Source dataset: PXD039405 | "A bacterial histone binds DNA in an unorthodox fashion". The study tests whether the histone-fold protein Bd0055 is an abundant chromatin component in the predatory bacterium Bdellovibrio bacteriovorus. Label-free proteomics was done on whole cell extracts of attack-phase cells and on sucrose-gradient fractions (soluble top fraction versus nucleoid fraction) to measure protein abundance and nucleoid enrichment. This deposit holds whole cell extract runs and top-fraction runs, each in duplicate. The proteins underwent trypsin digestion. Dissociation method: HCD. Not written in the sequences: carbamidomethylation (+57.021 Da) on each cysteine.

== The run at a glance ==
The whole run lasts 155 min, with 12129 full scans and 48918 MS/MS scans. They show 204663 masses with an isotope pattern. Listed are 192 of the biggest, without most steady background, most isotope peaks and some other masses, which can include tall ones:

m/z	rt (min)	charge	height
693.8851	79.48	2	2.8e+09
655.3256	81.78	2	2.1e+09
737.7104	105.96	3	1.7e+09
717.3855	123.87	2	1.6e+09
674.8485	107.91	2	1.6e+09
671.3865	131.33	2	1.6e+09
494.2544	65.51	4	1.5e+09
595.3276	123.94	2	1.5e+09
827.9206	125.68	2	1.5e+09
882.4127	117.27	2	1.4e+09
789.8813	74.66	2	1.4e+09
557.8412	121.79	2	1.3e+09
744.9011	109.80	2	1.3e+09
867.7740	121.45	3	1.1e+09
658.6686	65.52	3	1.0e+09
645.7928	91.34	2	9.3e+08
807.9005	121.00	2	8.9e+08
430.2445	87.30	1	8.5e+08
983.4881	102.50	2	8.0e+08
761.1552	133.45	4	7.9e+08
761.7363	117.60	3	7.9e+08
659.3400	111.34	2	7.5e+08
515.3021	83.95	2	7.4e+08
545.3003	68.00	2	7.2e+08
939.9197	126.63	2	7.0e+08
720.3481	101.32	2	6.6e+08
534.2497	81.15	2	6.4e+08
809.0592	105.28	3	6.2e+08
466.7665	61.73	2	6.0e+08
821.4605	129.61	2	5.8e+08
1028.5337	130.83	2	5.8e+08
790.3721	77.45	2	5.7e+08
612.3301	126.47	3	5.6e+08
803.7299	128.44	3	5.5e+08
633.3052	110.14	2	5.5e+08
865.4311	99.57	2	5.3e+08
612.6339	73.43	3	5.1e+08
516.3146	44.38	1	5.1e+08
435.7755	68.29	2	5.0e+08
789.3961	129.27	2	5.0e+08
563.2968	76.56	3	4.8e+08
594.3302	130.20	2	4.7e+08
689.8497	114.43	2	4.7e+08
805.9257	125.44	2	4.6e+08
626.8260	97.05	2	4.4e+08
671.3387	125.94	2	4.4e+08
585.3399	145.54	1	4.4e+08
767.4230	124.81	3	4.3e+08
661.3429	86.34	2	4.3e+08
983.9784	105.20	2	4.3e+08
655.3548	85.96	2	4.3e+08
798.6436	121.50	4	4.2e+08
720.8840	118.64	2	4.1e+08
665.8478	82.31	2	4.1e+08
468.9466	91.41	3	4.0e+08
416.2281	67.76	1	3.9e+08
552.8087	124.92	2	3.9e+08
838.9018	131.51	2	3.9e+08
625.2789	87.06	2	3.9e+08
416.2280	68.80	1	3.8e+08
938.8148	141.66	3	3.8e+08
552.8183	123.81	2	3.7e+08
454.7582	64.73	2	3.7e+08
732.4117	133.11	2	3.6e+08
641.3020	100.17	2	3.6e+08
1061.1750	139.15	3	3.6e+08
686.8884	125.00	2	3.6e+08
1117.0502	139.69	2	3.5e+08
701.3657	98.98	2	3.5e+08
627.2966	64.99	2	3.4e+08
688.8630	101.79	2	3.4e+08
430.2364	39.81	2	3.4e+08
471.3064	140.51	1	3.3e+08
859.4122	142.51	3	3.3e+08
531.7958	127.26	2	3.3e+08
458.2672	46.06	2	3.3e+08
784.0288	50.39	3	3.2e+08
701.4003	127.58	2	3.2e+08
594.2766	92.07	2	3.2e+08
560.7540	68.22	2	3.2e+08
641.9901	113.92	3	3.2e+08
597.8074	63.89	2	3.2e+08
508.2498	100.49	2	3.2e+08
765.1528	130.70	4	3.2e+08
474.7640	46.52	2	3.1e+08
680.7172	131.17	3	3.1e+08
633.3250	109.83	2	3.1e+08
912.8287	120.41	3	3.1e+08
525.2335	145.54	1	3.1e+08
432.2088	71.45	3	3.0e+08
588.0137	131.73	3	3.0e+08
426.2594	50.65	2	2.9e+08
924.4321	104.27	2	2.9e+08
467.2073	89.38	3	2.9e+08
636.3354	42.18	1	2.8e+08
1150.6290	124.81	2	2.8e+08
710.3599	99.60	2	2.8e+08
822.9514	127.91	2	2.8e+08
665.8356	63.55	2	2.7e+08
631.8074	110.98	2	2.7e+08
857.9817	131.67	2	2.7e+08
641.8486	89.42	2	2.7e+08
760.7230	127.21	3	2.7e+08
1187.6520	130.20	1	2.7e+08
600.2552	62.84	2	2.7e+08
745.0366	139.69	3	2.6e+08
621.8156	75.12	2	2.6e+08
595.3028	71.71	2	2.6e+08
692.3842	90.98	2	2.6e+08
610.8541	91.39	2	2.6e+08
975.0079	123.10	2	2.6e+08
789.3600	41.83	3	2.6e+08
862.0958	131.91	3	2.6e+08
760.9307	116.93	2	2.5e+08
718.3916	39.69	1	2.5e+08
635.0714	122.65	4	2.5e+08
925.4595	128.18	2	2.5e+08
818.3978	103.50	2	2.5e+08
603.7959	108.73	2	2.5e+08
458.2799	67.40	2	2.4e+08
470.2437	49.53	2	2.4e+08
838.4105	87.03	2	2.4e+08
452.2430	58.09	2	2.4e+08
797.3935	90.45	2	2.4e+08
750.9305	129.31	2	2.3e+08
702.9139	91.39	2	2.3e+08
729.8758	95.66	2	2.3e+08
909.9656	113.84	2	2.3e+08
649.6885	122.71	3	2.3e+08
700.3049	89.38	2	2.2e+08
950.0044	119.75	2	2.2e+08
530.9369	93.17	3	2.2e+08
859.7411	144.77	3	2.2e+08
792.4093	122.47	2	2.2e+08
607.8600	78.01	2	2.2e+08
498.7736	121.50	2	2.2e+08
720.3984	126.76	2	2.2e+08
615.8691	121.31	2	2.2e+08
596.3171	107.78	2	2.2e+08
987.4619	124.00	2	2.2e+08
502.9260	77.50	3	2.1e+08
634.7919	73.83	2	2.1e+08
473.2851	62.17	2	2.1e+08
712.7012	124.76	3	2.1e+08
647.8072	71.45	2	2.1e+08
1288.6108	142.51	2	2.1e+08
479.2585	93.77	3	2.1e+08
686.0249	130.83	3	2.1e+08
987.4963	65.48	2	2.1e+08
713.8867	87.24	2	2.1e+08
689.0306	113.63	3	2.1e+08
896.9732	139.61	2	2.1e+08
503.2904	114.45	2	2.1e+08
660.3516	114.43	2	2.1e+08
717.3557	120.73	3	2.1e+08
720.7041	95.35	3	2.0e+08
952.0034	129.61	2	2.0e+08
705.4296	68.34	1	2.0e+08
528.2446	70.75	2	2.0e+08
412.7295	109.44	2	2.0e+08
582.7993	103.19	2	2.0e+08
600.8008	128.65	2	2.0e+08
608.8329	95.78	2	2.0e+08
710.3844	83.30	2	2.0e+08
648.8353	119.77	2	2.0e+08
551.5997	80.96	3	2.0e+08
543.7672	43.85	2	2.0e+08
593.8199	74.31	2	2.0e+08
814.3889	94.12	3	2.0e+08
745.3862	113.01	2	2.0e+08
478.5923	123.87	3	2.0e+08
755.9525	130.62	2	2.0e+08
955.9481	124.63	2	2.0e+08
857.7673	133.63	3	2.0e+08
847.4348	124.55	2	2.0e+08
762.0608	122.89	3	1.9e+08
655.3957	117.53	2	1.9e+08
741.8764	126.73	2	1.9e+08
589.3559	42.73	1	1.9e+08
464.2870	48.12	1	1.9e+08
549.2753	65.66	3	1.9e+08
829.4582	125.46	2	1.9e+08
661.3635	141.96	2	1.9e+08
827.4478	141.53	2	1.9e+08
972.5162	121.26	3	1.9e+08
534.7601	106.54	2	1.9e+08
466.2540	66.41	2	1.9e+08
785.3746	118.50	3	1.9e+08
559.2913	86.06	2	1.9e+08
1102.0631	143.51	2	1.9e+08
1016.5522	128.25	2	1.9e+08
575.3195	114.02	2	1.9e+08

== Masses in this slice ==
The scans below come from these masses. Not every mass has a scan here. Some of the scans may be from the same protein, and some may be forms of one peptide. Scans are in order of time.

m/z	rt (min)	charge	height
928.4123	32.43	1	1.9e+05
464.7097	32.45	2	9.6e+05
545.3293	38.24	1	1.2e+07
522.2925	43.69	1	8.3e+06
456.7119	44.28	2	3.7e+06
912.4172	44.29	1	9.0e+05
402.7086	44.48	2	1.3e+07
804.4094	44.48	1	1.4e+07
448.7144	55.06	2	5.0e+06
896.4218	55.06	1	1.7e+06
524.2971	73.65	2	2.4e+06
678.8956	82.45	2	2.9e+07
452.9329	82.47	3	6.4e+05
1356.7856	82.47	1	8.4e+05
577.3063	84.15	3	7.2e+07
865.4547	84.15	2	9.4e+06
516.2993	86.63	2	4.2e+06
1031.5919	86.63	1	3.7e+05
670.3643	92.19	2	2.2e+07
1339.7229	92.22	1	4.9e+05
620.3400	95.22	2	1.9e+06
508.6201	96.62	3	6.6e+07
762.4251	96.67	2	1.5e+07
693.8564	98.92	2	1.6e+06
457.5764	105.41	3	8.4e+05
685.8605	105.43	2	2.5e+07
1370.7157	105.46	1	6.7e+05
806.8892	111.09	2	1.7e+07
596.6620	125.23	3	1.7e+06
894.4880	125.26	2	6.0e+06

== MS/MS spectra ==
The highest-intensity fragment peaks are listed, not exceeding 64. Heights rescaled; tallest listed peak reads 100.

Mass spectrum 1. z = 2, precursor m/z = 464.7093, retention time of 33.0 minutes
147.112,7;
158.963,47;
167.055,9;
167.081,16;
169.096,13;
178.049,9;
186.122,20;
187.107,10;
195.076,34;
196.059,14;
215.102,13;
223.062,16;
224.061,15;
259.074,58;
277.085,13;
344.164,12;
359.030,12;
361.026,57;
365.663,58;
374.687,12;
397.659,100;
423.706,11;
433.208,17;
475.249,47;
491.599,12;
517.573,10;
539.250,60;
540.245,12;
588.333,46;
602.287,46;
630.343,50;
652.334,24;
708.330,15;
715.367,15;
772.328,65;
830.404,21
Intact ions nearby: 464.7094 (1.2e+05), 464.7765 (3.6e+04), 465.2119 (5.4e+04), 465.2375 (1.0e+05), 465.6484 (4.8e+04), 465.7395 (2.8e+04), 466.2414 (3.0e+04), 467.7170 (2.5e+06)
Peptide: EM(+15.99)ISSM(+15.99)AK
Certainty: 90%
Next best: none
Protein: Alanine dehydrogenase (alaDH, Q6MKC3)
Fragment assignments: {"y1": 147.112, "b2-H2O": 259.074, "b2": 277.085, "y5-CH4SO": 475.249, "y5": 539.250, "y6-CH4SO": 588.333, "y6": 652.334}

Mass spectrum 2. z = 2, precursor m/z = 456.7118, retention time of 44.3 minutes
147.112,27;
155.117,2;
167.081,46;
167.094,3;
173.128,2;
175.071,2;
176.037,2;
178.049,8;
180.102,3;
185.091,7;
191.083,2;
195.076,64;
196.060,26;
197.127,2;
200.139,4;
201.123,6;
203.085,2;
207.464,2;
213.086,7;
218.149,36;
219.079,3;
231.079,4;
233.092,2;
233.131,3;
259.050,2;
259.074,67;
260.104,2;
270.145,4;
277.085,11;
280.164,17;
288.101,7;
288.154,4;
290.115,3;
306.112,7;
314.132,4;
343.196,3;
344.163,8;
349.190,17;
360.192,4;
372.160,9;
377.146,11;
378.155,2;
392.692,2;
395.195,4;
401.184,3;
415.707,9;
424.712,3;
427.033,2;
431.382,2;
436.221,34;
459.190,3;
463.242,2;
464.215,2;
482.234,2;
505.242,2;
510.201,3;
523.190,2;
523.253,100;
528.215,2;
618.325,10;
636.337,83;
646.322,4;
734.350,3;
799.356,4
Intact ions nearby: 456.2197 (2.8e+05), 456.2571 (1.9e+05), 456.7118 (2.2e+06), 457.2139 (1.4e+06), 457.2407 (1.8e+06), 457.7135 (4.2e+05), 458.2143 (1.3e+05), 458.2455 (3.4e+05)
Compared with scan 1, the neutral mass is about 16.00 Da lighter. Shared peaks include that scan's b2 and y1. Moved by the same mass: scan 1's y5 to 523.253, y6 to 636.337.
Peptide: EM(+15.99)ISSMAK
Certainty: 99%
Next best: none
Protein: Alanine dehydrogenase (alaDH, Q6MKC3)
Fragment assignments: {"y1": 147.112, "int(SS)": 175.071, "int(SM-CO)": 191.083, "y2-H2O": 200.139, "y2-NH3": 201.123, "int(MA)": 203.085, "b2-CH4SO": 213.086, "y2": 218.149, "int(SM)": 219.079, "b2-H2O": 259.074, "int(ISS-H2O)": 270.145, "b2": 277.085, "int(SSM-H2O)": 288.101, "int(ISS)": 288.154, "int(SMA)": 290.115, "int(SSM)": 306.112, "y3": 349.190, "b3-H2O": 372.160, "int(SSMA)": 377.146, "precursor-CH4SO++": 424.712, "y4": 436.221, "b4-H2O": 459.190, "y5-H2O": 505.242, "y5": 523.253, "y6-H2O": 618.325, "y6": 636.337}

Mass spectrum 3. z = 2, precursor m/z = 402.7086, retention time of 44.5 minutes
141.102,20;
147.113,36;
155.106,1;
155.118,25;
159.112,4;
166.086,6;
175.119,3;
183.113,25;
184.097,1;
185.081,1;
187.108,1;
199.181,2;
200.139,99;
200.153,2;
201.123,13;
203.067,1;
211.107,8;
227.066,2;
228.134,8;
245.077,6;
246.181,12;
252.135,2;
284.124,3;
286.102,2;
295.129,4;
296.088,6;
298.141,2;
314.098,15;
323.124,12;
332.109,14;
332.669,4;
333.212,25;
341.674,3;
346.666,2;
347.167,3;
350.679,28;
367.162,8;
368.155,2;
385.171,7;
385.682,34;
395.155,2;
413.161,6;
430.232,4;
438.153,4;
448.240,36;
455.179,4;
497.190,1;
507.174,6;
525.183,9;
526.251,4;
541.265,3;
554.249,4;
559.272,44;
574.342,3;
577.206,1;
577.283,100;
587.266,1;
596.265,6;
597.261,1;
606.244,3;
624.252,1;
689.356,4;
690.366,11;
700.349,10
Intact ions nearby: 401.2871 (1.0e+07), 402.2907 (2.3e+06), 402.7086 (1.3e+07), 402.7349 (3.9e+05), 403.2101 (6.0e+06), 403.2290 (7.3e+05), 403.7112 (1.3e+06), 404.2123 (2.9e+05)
Peptide: NIEDSVK
Certainty: 99%
Next best: none
Protein: Alanine dehydrogenase (alaDH, Q6MKC3)
Fragment assignments: {"y1": 147.113, "int(SV-CO)": 159.112, "int(SV)": 187.108, "a2": 200.139, "int(DS)": 203.067, "b2-NH3": 211.107, "int(ED-H2O)": 227.066, "b2": 228.134, "int(ED)": 245.077, "y2": 246.181, "int(EDS-H2O)": 314.098, "int(EDS)": 332.109, "y3": 333.212, "y4-H2O": 430.232, "y4": 448.240, "b4-NH3": 455.179, "y5-H2O": 559.272, "y5": 577.283, "y6": 690.366}

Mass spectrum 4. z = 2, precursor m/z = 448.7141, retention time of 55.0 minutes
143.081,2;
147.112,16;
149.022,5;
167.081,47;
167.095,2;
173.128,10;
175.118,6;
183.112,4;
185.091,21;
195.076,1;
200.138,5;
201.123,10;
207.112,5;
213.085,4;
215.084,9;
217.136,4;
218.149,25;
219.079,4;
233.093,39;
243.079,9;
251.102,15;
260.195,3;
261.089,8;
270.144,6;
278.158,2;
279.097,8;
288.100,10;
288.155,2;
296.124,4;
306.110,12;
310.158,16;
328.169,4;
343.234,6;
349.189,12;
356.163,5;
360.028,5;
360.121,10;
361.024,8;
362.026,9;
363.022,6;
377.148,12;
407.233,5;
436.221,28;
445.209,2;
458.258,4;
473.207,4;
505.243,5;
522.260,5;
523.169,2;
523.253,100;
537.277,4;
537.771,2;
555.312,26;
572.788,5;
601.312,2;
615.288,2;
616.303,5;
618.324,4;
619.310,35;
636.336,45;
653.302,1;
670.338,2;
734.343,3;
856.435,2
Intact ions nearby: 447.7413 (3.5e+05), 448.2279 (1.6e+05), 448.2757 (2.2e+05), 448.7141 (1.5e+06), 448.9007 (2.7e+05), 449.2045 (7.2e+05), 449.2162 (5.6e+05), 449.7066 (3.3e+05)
Relative to scan 2, the neutral mass is about 16.00 Da lighter. Shared peaks include scan 2's y1, y2, y3, y4, y5 and y6. Moved by the same mass: scan 2's b2 to 261.089.
Peptide: EMISSMAK
Certainty: 99%
Next best: none
Protein: Alanine dehydrogenase (alaDH, Q6MKC3)
Fragment assignments: {"y1": 147.112, "y2-H2O": 200.138, "y2-NH3": 201.123, "y2": 218.149, "int(SM)": 219.079, "a2": 233.093, "b2-H2O": 243.079, "b2": 261.089, "int(ISS-H2O)": 270.144, "int(SSM-H2O)": 288.100, "int(ISS)": 288.155, "int(SSM)": 306.110, "y6-NH3++": 310.158, "y3": 349.189, "b3-H2O": 356.163, "int(SSMA)": 377.148, "y4": 436.221, "y5-H2O": 505.243, "y5": 523.253, "y6-H2O": 618.324, "y6-NH3": 619.310, "y6": 636.336}

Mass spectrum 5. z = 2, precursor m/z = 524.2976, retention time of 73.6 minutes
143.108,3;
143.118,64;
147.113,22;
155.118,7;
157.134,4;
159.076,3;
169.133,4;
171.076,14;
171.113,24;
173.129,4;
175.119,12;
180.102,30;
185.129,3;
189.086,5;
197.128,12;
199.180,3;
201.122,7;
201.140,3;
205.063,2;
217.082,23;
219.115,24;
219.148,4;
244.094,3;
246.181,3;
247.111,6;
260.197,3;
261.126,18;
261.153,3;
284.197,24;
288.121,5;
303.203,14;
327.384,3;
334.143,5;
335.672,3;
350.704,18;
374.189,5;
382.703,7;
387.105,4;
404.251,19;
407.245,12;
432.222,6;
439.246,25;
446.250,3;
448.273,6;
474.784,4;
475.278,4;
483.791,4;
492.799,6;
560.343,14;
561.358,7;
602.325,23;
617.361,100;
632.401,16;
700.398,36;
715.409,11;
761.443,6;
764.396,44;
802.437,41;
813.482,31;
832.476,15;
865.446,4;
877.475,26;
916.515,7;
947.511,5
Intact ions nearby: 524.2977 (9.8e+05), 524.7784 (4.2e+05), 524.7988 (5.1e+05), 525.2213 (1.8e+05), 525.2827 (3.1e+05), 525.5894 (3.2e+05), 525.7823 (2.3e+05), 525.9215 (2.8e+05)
Peptide: GILM(+15.99)GGVTGVK
Certainty: 99%
Next best: none
Protein: Alanine dehydrogenase (alaDH, Q6MKC3)
Fragment assignments: {"a2": 143.118, "y1": 147.113, "int(TG)": 159.076, "b2": 171.113, "int(VT-CO)": 173.129, "int(VT)": 201.122, "int(M(+15.99)G)": 205.063, "y2": 246.181, "int(LM(+15.99))": 261.126, "b3": 284.197, "y3": 303.203, "y8-CH4SO++": 350.704, "y8-NH3++": 374.189, "y8++": 382.703, "y4": 404.251, "y9-CH4SO++": 407.245, "y9++": 439.246, "y6": 560.343, "y7": 617.361, "y8-CH4SO": 700.398, "y8": 764.396, "y9-CH4SO": 813.482, "y9": 877.475}

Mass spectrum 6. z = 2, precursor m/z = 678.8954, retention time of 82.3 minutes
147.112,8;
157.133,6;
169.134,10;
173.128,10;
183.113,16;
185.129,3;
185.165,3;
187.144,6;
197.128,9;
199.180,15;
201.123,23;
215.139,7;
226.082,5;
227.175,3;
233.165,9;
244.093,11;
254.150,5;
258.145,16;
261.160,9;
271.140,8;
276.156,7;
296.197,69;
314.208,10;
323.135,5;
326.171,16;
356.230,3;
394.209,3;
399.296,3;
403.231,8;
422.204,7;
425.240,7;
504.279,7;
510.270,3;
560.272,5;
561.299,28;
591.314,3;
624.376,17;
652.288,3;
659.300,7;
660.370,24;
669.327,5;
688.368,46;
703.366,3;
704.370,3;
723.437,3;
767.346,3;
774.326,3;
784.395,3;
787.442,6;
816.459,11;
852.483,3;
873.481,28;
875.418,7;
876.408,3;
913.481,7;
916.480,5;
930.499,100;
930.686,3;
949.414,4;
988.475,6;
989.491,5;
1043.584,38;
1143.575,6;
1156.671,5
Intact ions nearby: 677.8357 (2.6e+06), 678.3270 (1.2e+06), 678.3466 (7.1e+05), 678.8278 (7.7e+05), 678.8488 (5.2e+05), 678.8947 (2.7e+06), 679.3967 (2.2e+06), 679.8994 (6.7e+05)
Peptide: VTIIGGGVVGTNAAK
Certainty: 99%
Next best: none
Protein: Alanine dehydrogenase (alaDH, Q6MKC3)
Fragment assignments: {"y1": 147.112, "a2": 173.128, "b2-H2O": 183.113, "int(TI-CO)": 187.144, "int(TI-H2O)": 197.128, "int(II-CO)": 199.180, "b2": 201.123, "int(TI)": 215.139, "int(II)": 227.175, "int(VGT)": 258.145, "int(GGGV)": 271.140, "b3-H2O": 296.197, "b3": 314.208, "y4": 403.231, "y5": 504.279, "y6": 561.299, "y7": 660.370, "y9": 816.459, "y10": 873.481, "y11-NH3": 913.481, "y11": 930.499, "y12": 1043.584, "y13": 1156.671}
Probably mixed in: ENPVEVPPSLM(+15.99)K/2 at m/z 678.35, with b2 244.093, y5 591.314, y6 688.368, y7 787.442, y8 916.480

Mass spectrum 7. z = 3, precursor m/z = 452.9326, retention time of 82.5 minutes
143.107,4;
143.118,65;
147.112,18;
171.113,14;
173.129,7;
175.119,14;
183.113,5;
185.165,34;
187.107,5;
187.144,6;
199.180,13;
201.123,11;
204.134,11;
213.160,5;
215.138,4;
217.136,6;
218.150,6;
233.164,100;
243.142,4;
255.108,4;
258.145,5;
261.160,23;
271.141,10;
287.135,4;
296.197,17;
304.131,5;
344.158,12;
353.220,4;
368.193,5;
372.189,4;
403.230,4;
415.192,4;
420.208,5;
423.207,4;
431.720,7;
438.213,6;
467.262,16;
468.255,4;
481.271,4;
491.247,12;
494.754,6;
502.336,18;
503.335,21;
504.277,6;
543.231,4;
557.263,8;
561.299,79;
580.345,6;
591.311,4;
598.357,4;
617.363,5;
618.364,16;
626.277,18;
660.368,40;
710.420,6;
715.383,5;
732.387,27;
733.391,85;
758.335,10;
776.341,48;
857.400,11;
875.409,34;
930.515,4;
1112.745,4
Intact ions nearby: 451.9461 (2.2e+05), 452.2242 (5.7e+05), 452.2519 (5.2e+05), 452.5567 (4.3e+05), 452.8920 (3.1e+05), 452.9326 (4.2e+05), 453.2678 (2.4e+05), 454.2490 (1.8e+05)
Same neutral mass as scan 6, in a different charge state and at about the same time. Shared peaks include that scan's b2, y1, y4, y5, y6 and y7.
Peptide: VTIIGGGVVGTNAAK
Certainty: 99%
Next best: none
Protein: Alanine dehydrogenase (alaDH, Q6MKC3)
Fragment assignments: {"y1": 147.112, "a2": 173.129, "b2-H2O": 183.113, "b2": 201.123, "y2": 218.150, "int(VGT)": 258.145, "int(GGGV)": 271.141, "int(TNA)": 287.135, "b3-H2O": 296.197, "int(GTNA)": 344.158, "int(VGTN)": 372.189, "y4": 403.230, "y5": 504.277, "y6": 561.299, "b7-H2O": 580.345, "b7": 598.357, "y7": 660.368}

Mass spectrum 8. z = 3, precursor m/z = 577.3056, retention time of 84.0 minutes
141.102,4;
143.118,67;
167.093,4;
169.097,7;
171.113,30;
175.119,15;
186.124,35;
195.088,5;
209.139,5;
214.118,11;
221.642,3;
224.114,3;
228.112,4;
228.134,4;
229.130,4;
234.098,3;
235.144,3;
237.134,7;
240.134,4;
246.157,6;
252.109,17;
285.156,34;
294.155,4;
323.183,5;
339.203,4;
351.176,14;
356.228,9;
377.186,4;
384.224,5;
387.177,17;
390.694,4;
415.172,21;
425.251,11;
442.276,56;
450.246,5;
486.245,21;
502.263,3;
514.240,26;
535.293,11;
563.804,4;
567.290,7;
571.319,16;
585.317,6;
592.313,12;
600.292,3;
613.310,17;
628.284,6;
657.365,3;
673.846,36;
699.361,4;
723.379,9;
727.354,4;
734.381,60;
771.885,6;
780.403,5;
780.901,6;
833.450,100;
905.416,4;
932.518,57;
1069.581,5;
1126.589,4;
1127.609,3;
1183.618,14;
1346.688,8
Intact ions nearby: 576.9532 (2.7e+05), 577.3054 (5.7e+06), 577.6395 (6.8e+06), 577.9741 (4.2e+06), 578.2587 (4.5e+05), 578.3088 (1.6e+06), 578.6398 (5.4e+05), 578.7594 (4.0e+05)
Peptide: GLNVYGGHVVYEPVAR
Certainty: 99%
Next best: none
Protein: Alanine dehydrogenase (alaDH, Q6MKC3)
Fragment assignments: {"a2": 143.118, "int(GH-CO)": 167.093, "b2": 171.113, "y1": 175.119, "int(NV-CO)": 186.124, "int(GH)": 195.088, "int(HV-CO)": 209.139, "int(NV)": 214.118, "y4++": 221.642, "int(LN)": 228.134, "y2-NH3": 229.130, "int(HV)": 237.134, "y2": 246.157, "int(GGH)": 252.109, "b3": 285.156, "int(GHV)": 294.155, "int(GGHV)": 351.176, "a4": 356.228, "b4": 384.224, "b8-H2O++": 390.694, "int(YGGH)": 415.172, "y4-NH3": 425.251, "y4": 442.276, "y9++": 535.293, "y10++": 563.804, "y5": 571.319, "y11++": 592.313, "y12++": 673.846, "y13++": 723.379, "y6": 734.381, "y14-NH3++": 771.885, "y14++": 780.403, "y14++ 13C": 780.901, "y7": 833.450, "y8": 932.518, "y9": 1069.581, "y10": 1126.589, "y11": 1183.618, "y12": 1346.688}

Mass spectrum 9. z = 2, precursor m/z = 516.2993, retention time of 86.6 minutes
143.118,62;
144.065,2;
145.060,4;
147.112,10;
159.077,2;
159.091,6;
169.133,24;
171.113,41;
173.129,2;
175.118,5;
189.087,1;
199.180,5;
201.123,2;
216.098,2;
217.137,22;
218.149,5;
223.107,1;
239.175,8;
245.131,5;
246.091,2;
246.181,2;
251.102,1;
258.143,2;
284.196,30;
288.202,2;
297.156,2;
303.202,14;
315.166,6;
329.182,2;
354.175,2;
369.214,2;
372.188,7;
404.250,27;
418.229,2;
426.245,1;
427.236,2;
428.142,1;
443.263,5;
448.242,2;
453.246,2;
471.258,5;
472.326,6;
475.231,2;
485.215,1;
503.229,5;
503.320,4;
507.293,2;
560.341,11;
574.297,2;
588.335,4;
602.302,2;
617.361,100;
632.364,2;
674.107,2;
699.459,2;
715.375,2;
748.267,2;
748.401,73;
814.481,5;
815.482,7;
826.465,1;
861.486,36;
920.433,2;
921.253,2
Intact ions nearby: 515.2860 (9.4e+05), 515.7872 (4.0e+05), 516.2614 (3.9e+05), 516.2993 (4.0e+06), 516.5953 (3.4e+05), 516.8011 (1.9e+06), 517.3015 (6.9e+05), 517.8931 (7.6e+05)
Against scan 5, this peptide measures about 16.00 Da lighter. Shared peaks include scan 5's b2, b3, y1, y2, y3, y4, y6 and y7. Moved by the same mass: scan 5's y8 to 748.401, y9 to 861.486.
Peptide: GILMGGVTGVK
Certainty: 99%
Next best: none
Protein: Alanine dehydrogenase (alaDH, Q6MKC3)
Fragment assignments: {"a2": 143.118, "y1": 147.112, "int(TG)": 159.077, "b2": 171.113, "int(VT-CO)": 173.129, "int(VT)": 201.123, "int(LM-CO)": 217.137, "int(LM)": 245.131, "int(MGG)": 246.091, "y2": 246.181, "int(GVT)": 258.143, "b3": 284.196, "y3": 303.202, "int(GGVT)": 315.166, "y4": 404.250, "y5": 503.320, "precursor-H2O++": 507.293, "y6": 560.341, "y7": 617.361, "y8": 748.401, "y9": 861.486}

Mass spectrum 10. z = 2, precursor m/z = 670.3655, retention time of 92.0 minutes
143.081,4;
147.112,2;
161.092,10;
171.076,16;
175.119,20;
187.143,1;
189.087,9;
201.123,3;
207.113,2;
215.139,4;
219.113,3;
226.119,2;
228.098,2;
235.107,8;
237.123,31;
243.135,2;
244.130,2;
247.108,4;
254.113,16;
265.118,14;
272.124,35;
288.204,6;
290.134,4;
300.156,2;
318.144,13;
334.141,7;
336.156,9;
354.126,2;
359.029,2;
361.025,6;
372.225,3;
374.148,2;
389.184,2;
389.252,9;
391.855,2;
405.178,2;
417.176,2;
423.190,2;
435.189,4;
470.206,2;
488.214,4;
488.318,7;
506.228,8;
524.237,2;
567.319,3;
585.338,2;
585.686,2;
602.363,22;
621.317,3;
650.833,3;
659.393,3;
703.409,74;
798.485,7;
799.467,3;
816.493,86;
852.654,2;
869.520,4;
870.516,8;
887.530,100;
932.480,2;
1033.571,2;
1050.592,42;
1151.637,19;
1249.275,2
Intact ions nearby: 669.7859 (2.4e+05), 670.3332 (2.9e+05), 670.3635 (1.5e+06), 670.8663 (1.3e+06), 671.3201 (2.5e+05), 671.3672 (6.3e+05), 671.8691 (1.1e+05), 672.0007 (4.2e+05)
Peptide: TSTYALTNVTLR
Certainty: 99%
Next best: none
Protein: Alanine dehydrogenase (alaDH, Q6MKC3)
Fragment assignments: {"a2": 161.092, "b2-H2O": 171.076, "y1": 175.119, "int(LT-CO)": 187.143, "b2": 189.087, "int(VT)": 201.123, "int(YA-CO)": 207.113, "int(LT)": 215.139, "int(YA)": 235.107, "int(TY-CO)": 237.123, "int(TY-H2O)": 247.108, "int(TY)": 265.118, "b3-H2O": 272.124, "y2": 288.204, "b3": 290.134, "int(TYA-H2O)": 318.144, "int(TYA)": 336.156, "y3-NH3": 372.225, "y3": 389.252, "int(STYA)": 423.190, "b4-H2O": 435.189, "y4": 488.318, "b5-H2O": 506.228, "b5": 524.237, "y10-H2O++": 567.319, "y5-NH3": 585.338, "y5": 602.363, "y6": 703.409, "y7-H2O": 798.485, "y7-NH3": 799.467, "y7": 816.493, "y8-H2O": 869.520, "y8": 887.530, "y9-NH3": 1033.571, "y9": 1050.592, "y10": 1151.637}

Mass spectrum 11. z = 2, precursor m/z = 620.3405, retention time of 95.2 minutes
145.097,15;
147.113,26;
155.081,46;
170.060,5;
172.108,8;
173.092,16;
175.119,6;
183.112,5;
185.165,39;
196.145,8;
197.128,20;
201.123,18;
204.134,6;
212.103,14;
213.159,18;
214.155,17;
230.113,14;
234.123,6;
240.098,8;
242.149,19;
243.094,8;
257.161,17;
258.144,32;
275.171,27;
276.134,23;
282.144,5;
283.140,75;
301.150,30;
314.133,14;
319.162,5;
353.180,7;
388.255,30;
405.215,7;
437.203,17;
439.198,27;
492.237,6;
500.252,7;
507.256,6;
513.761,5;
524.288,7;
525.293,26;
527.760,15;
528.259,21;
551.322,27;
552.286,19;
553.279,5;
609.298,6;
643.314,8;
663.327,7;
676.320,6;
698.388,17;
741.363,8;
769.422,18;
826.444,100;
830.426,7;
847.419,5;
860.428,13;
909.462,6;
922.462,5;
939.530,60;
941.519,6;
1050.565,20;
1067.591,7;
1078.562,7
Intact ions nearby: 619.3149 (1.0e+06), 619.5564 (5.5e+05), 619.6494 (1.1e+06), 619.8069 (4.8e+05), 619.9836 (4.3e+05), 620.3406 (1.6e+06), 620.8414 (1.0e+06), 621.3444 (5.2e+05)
Peptide: ATQIGAFYLQK
Certainty: 99%
Next best: none
Protein: Alanine dehydrogenase (alaDH, Q6MKC3)
Fragment assignments: {"a2": 145.097, "y1": 147.113, "b2-H2O": 155.081, "b2": 173.092, "int(TQ-H2O)": 212.103, "int(QI-CO)": 214.155, "int(TQ)": 230.113, "int(QI)": 242.149, "y2-H2O": 257.161, "y2-NH3": 258.144, "y2": 275.171, "int(GAF)": 276.134, "b3-H2O": 283.140, "b3": 301.150, "y3": 388.255, "y7-NH3++": 405.215, "int(GAFY)": 439.198, "b6-H2O": 524.288, "y4": 551.322, "y5": 698.388, "y6": 769.422, "y7": 826.444, "y8": 939.530, "y9-NH3": 1050.565, "y9": 1067.591}

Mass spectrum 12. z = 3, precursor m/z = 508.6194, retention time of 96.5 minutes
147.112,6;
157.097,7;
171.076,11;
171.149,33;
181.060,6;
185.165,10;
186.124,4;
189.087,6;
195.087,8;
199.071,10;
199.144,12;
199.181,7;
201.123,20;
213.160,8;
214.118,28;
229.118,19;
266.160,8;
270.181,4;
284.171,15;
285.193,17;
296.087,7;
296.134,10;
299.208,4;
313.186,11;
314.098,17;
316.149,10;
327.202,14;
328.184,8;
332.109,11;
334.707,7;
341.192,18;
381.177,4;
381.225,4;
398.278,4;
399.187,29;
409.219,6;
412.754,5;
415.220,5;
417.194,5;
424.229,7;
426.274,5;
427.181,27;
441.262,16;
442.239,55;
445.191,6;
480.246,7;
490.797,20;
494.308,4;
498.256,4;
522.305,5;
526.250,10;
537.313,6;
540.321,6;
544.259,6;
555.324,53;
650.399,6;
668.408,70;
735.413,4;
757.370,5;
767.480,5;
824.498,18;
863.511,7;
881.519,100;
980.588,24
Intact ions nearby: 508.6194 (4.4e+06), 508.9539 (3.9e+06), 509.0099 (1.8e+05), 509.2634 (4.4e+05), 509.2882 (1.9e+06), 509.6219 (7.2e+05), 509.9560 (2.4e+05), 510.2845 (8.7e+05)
Peptide: ESDLVVGGVLITGHK
Certainty: 99%
Next best: none
Protein: Alanine dehydrogenase (alaDH, Q6MKC3)
Fragment assignments: {"y1": 147.112, "int(VG)": 157.097, "int(VV-CO)": 171.149, "int(LV-CO)": 185.165, "a2": 189.087, "int(GH)": 195.087, "b2-H2O": 199.071, "int(VV)": 199.144, "int(DL-CO)": 201.123, "int(LV)": 213.160, "int(VGG)": 214.118, "int(DL)": 229.118, "y2-H2O": 266.160, "int(GVL)": 270.181, "y2": 284.171, "int(TGH)": 296.134, "int(VVGG)": 313.186, "b3-H2O": 314.098, "int(SDL)": 316.149, "int(GGVL)": 327.202, "int(DLV)": 328.184, "b3": 332.109, "y6++": 334.707, "y3": 341.192, "int(ITGH)": 409.219, "y8++": 412.754, "int(SDLV)": 415.220, "a4": 417.194, "y4-H2O": 424.229, "b4-H2O": 427.181, "y9++": 441.262, "y4": 442.239, "b4": 445.191, "y10++": 490.797, "b5-H2O": 526.250, "y5-H2O": 537.313, "b5": 544.259, "y5": 555.324, "y6-H2O": 650.399, "y6": 668.408, "b8": 757.370, "y7": 767.480, "y8": 824.498, "y9-H2O": 863.511, "y9": 881.519, "y10": 980.588}

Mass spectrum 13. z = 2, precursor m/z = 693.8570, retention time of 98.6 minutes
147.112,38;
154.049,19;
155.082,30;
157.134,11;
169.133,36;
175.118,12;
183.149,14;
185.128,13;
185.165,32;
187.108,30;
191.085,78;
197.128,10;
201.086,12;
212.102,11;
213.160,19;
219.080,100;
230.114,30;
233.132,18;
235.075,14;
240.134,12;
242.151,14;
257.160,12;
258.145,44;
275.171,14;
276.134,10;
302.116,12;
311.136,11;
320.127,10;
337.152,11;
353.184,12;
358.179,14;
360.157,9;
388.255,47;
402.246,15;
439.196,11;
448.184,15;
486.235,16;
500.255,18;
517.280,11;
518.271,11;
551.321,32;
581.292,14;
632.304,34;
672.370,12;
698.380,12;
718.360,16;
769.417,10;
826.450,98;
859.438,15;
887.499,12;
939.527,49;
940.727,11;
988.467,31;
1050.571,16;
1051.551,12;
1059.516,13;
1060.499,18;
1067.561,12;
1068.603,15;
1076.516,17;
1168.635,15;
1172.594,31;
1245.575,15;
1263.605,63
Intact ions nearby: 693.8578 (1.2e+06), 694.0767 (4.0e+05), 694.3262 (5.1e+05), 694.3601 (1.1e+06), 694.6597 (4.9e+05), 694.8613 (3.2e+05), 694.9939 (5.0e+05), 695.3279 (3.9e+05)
Relative to scan 11, this peptide measures about 147.03 Da heavier. Recurring here: scan 11's y1, y2, y3, y4, y5, y6, y7 and y8. Shifted by that mass: scan 11's b2 to 320.127 (b3 here), b3 to 448.184 (b4 here).
Peptide: M(+15.99)ATQIGAFYLQK
Certainty: 99%
Next best: none
Protein: Alanine dehydrogenase (alaDH, Q6MKC3)
Fragment assignments: {"y1": 147.112, "b2-CH4SO": 155.082, "a2": 191.085, "int(TQ-H2O)": 212.102, "b2": 219.080, "int(TQ)": 230.114, "int(QI)": 242.151, "y2-H2O": 257.160, "y2-NH3": 258.145, "y2": 275.171, "int(GAF)": 276.134, "b3-H2O": 302.116, "int(FY)": 311.136, "b3": 320.127, "y3": 388.255, "int(GAFY)": 439.196, "b4": 448.184, "y4": 551.321, "y5": 698.380, "y6": 769.417, "y7": 826.450, "y8": 939.527, "y9-NH3": 1050.571, "y10": 1168.635}

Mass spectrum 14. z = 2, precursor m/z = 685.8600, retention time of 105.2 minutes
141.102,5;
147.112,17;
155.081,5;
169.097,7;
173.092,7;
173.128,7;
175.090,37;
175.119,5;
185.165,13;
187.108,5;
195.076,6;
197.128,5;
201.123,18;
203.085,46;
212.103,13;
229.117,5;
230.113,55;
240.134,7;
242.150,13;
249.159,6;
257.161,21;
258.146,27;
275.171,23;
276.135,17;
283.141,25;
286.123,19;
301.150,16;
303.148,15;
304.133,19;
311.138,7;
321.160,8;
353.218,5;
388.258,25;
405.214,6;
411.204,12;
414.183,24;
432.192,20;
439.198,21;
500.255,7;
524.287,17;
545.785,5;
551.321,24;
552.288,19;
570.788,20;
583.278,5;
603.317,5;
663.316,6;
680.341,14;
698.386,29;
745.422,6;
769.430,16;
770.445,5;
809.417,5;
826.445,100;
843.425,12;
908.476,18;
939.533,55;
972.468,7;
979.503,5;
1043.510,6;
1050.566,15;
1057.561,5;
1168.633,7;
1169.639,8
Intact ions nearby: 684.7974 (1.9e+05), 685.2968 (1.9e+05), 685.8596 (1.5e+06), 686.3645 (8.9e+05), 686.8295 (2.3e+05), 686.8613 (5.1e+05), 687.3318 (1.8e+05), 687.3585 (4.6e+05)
Relative to scan 13, the neutral mass is about 15.99 Da lighter. The peaks in common include that scan's y2, y3, y4, y5, y6, y7, y8 and y10. Shifted by that mass: scan 13's b2 to 203.085, b3 to 304.133, b4 to 432.192.
Peptide: MATQIGAFYLQK
Certainty: 99%
Next best: none
Protein: Alanine dehydrogenase (alaDH, Q6MKC3)
Fragment assignments: {"y1": 147.112, "int(AT-H2O)": 155.081, "int(AT)": 173.092, "a2": 175.090, "b2": 203.085, "int(TQ-H2O)": 212.103, "int(TQ)": 230.113, "int(QI)": 242.150, "y2-H2O": 257.161, "y2-NH3": 258.146, "y2": 275.171, "a3": 276.135, "int(ATQ-H2O)": 283.141, "b3-H2O": 286.123, "int(ATQ)": 301.150, "b3": 304.133, "int(FY)": 311.138, "y3": 388.258, "y7-NH3++": 405.214, "b4-H2O": 414.183, "b4": 432.192, "int(GAFY)": 439.198, "y4": 551.321, "y5": 698.386, "y6": 769.430, "y7-NH3": 809.417, "y7": 826.445, "y8": 939.533, "y9-NH3": 1050.566, "y10": 1168.633, "y10 13C": 1169.639}

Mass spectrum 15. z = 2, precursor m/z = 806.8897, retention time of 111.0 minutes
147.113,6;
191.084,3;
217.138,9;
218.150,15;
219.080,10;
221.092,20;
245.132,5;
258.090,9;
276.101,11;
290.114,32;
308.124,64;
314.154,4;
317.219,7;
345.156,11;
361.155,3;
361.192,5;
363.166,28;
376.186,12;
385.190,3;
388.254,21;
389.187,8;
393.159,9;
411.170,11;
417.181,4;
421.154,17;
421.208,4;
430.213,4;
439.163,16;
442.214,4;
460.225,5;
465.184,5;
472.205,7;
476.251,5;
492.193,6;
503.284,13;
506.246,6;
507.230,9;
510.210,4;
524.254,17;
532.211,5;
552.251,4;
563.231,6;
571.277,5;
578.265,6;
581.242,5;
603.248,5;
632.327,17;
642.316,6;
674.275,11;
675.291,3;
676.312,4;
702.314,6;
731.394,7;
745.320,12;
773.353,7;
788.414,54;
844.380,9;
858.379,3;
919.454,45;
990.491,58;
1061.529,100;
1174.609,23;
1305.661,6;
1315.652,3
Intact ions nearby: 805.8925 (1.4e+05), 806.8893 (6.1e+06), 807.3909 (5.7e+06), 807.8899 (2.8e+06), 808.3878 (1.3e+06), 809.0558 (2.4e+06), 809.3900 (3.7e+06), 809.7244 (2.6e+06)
Peptide: YGSMIAAMGVEDAVAK
Certainty: 50%
Next best: YGSMLAAMGVEDAVAK (confidence 50%)
I/L variants: identical fragment masses.
Protein: Alanine dehydrogenase (alaDH, Q6MKC3)
Fragment assignments under the best match: {"y1": 147.113, "int(SM-CO)": 191.084, "int(MI-CO)": 217.138, "y2": 218.150, "int(SM)": 219.080, "b2": 221.092, "int(MI)": 245.132, "int(GSM-H2O)": 258.090, "int(GSM)": 276.101, "b3-H2O": 290.114, "b3": 308.124, "y3": 317.219, "y4": 388.254, "int(GSMI)": 389.187, "a4": 411.170, "int(MGVE)": 417.181, "b4-H2O": 421.154, "b4": 439.163, "y9++": 460.225, "y5": 503.284, "a5": 524.254, "b5": 552.251, "y6": 632.327, "b7-H2O": 676.312, "y7": 731.394, "y8": 788.414, "y9": 919.454, "y10": 990.491, "y11": 1061.529, "y12": 1174.609, "y13": 1305.661}

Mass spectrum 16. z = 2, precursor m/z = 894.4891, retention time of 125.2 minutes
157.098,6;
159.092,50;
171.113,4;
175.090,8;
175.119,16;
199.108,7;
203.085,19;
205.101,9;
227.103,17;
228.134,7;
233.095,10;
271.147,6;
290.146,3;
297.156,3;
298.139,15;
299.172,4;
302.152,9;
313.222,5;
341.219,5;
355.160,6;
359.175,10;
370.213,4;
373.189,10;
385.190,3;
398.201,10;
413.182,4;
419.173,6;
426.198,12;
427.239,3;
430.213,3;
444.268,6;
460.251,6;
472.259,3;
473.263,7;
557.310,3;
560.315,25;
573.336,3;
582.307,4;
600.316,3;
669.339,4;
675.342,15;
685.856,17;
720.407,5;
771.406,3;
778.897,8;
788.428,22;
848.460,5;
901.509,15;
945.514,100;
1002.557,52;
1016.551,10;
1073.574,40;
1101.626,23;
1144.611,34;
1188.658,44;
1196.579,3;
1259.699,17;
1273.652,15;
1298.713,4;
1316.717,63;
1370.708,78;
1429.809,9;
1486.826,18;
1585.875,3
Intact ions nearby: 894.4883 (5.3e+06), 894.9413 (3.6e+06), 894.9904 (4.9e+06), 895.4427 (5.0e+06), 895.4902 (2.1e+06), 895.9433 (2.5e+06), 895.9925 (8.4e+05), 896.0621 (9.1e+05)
Peptide: MAVGLGASVTILDVNTAR
Certainty: 99%
Next best: none
Protein: Alanine dehydrogenase (alaDH, Q6MKC3)
Fragment assignments: {"int(VG)": 157.098, "int(AV)": 171.113, "a2": 175.090, "y1": 175.119, "b2": 203.085, "int(AVG)": 228.134, "int(GLGA)": 299.172, "b3": 302.152, "int(AVGL)": 341.219, "b4": 359.175, "b5": 472.259, "y5": 560.315, "b7-H2O": 582.307, "b7": 600.316, "b8-H2O": 669.339, "y6": 675.342, "y7-NH3": 771.406, "y7": 788.428, "y8": 901.509, "y9": 1002.557, "y10": 1101.626, "y11": 1188.658, "y12": 1259.699, "y13-H2O": 1298.713, "y13": 1316.717, "y14": 1429.809, "y15": 1486.826}
Probably mixed in: TMWPEAGAPGAFIAVDR/2 at m/z 894.94, with b2 233.095, y2 290.146, b3 419.173, y4 460.251, y5 573.336, y6 720.407, y8 848.460, y9 945.514, y10 1016.551, y11 1073.574, y12 1144.611, y13 1273.652, y14 1370.708

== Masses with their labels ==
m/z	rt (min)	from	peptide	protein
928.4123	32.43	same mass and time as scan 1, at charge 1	EM(+15.99)ISSM(+15.99)AK	alaDH
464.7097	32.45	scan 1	EM(+15.99)ISSM(+15.99)AK	alaDH
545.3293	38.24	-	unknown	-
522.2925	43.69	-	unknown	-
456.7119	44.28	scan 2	EM(+15.99)ISSMAK	alaDH
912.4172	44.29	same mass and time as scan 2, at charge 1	EM(+15.99)ISSMAK	alaDH
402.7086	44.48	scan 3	NIEDSVK	alaDH
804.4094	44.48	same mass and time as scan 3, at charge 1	NIEDSVK	alaDH
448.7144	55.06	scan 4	EMISSMAK	alaDH
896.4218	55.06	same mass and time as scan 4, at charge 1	EMISSMAK	alaDH
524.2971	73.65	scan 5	GILM(+15.99)GGVTGVK	alaDH
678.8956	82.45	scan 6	VTIIGGGVVGTNAAK	alaDH
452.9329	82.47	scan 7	VTIIGGGVVGTNAAK	alaDH
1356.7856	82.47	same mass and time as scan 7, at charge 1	VTIIGGGVVGTNAAK	alaDH
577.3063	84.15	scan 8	GLNVYGGHVVYEPVAR	alaDH
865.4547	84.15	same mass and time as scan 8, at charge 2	GLNVYGGHVVYEPVAR	alaDH
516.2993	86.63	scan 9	GILMGGVTGVK	alaDH
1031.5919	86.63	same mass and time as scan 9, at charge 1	GILMGGVTGVK	alaDH
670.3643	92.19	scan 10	TSTYALTNVTLR	alaDH
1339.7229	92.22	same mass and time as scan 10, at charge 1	TSTYALTNVTLR	alaDH
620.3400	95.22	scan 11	ATQIGAFYLQK	alaDH
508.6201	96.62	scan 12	ESDLVVGGVLITGHK	alaDH
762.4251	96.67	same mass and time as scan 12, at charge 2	ESDLVVGGVLITGHK	alaDH
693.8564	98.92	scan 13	M(+15.99)ATQIGAFYLQK	alaDH
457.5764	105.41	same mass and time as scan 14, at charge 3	MATQIGAFYLQK	alaDH
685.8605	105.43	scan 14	MATQIGAFYLQK	alaDH
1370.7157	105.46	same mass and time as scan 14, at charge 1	MATQIGAFYLQK	alaDH
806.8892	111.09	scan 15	YGSMIAAMGVEDAVAK (I or L uncertain)	alaDH
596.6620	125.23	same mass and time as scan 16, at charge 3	MAVGLGASVTILDVNTAR	alaDH
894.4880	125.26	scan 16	MAVGLGASVTILDVNTAR	alaDH

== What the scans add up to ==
- Scans 1, 2, 3, 4, 5, 6, 7, 8, 9, 10, 11, 12, 13, 14, 15 and 16: 11 peptides of Alanine dehydrogenase (alaDH, Q6MKC3). These scans cover residues 140-151, 157-167, 171-203, 224-245, 253-260, 308-335 and 342-357 of its 368 residues.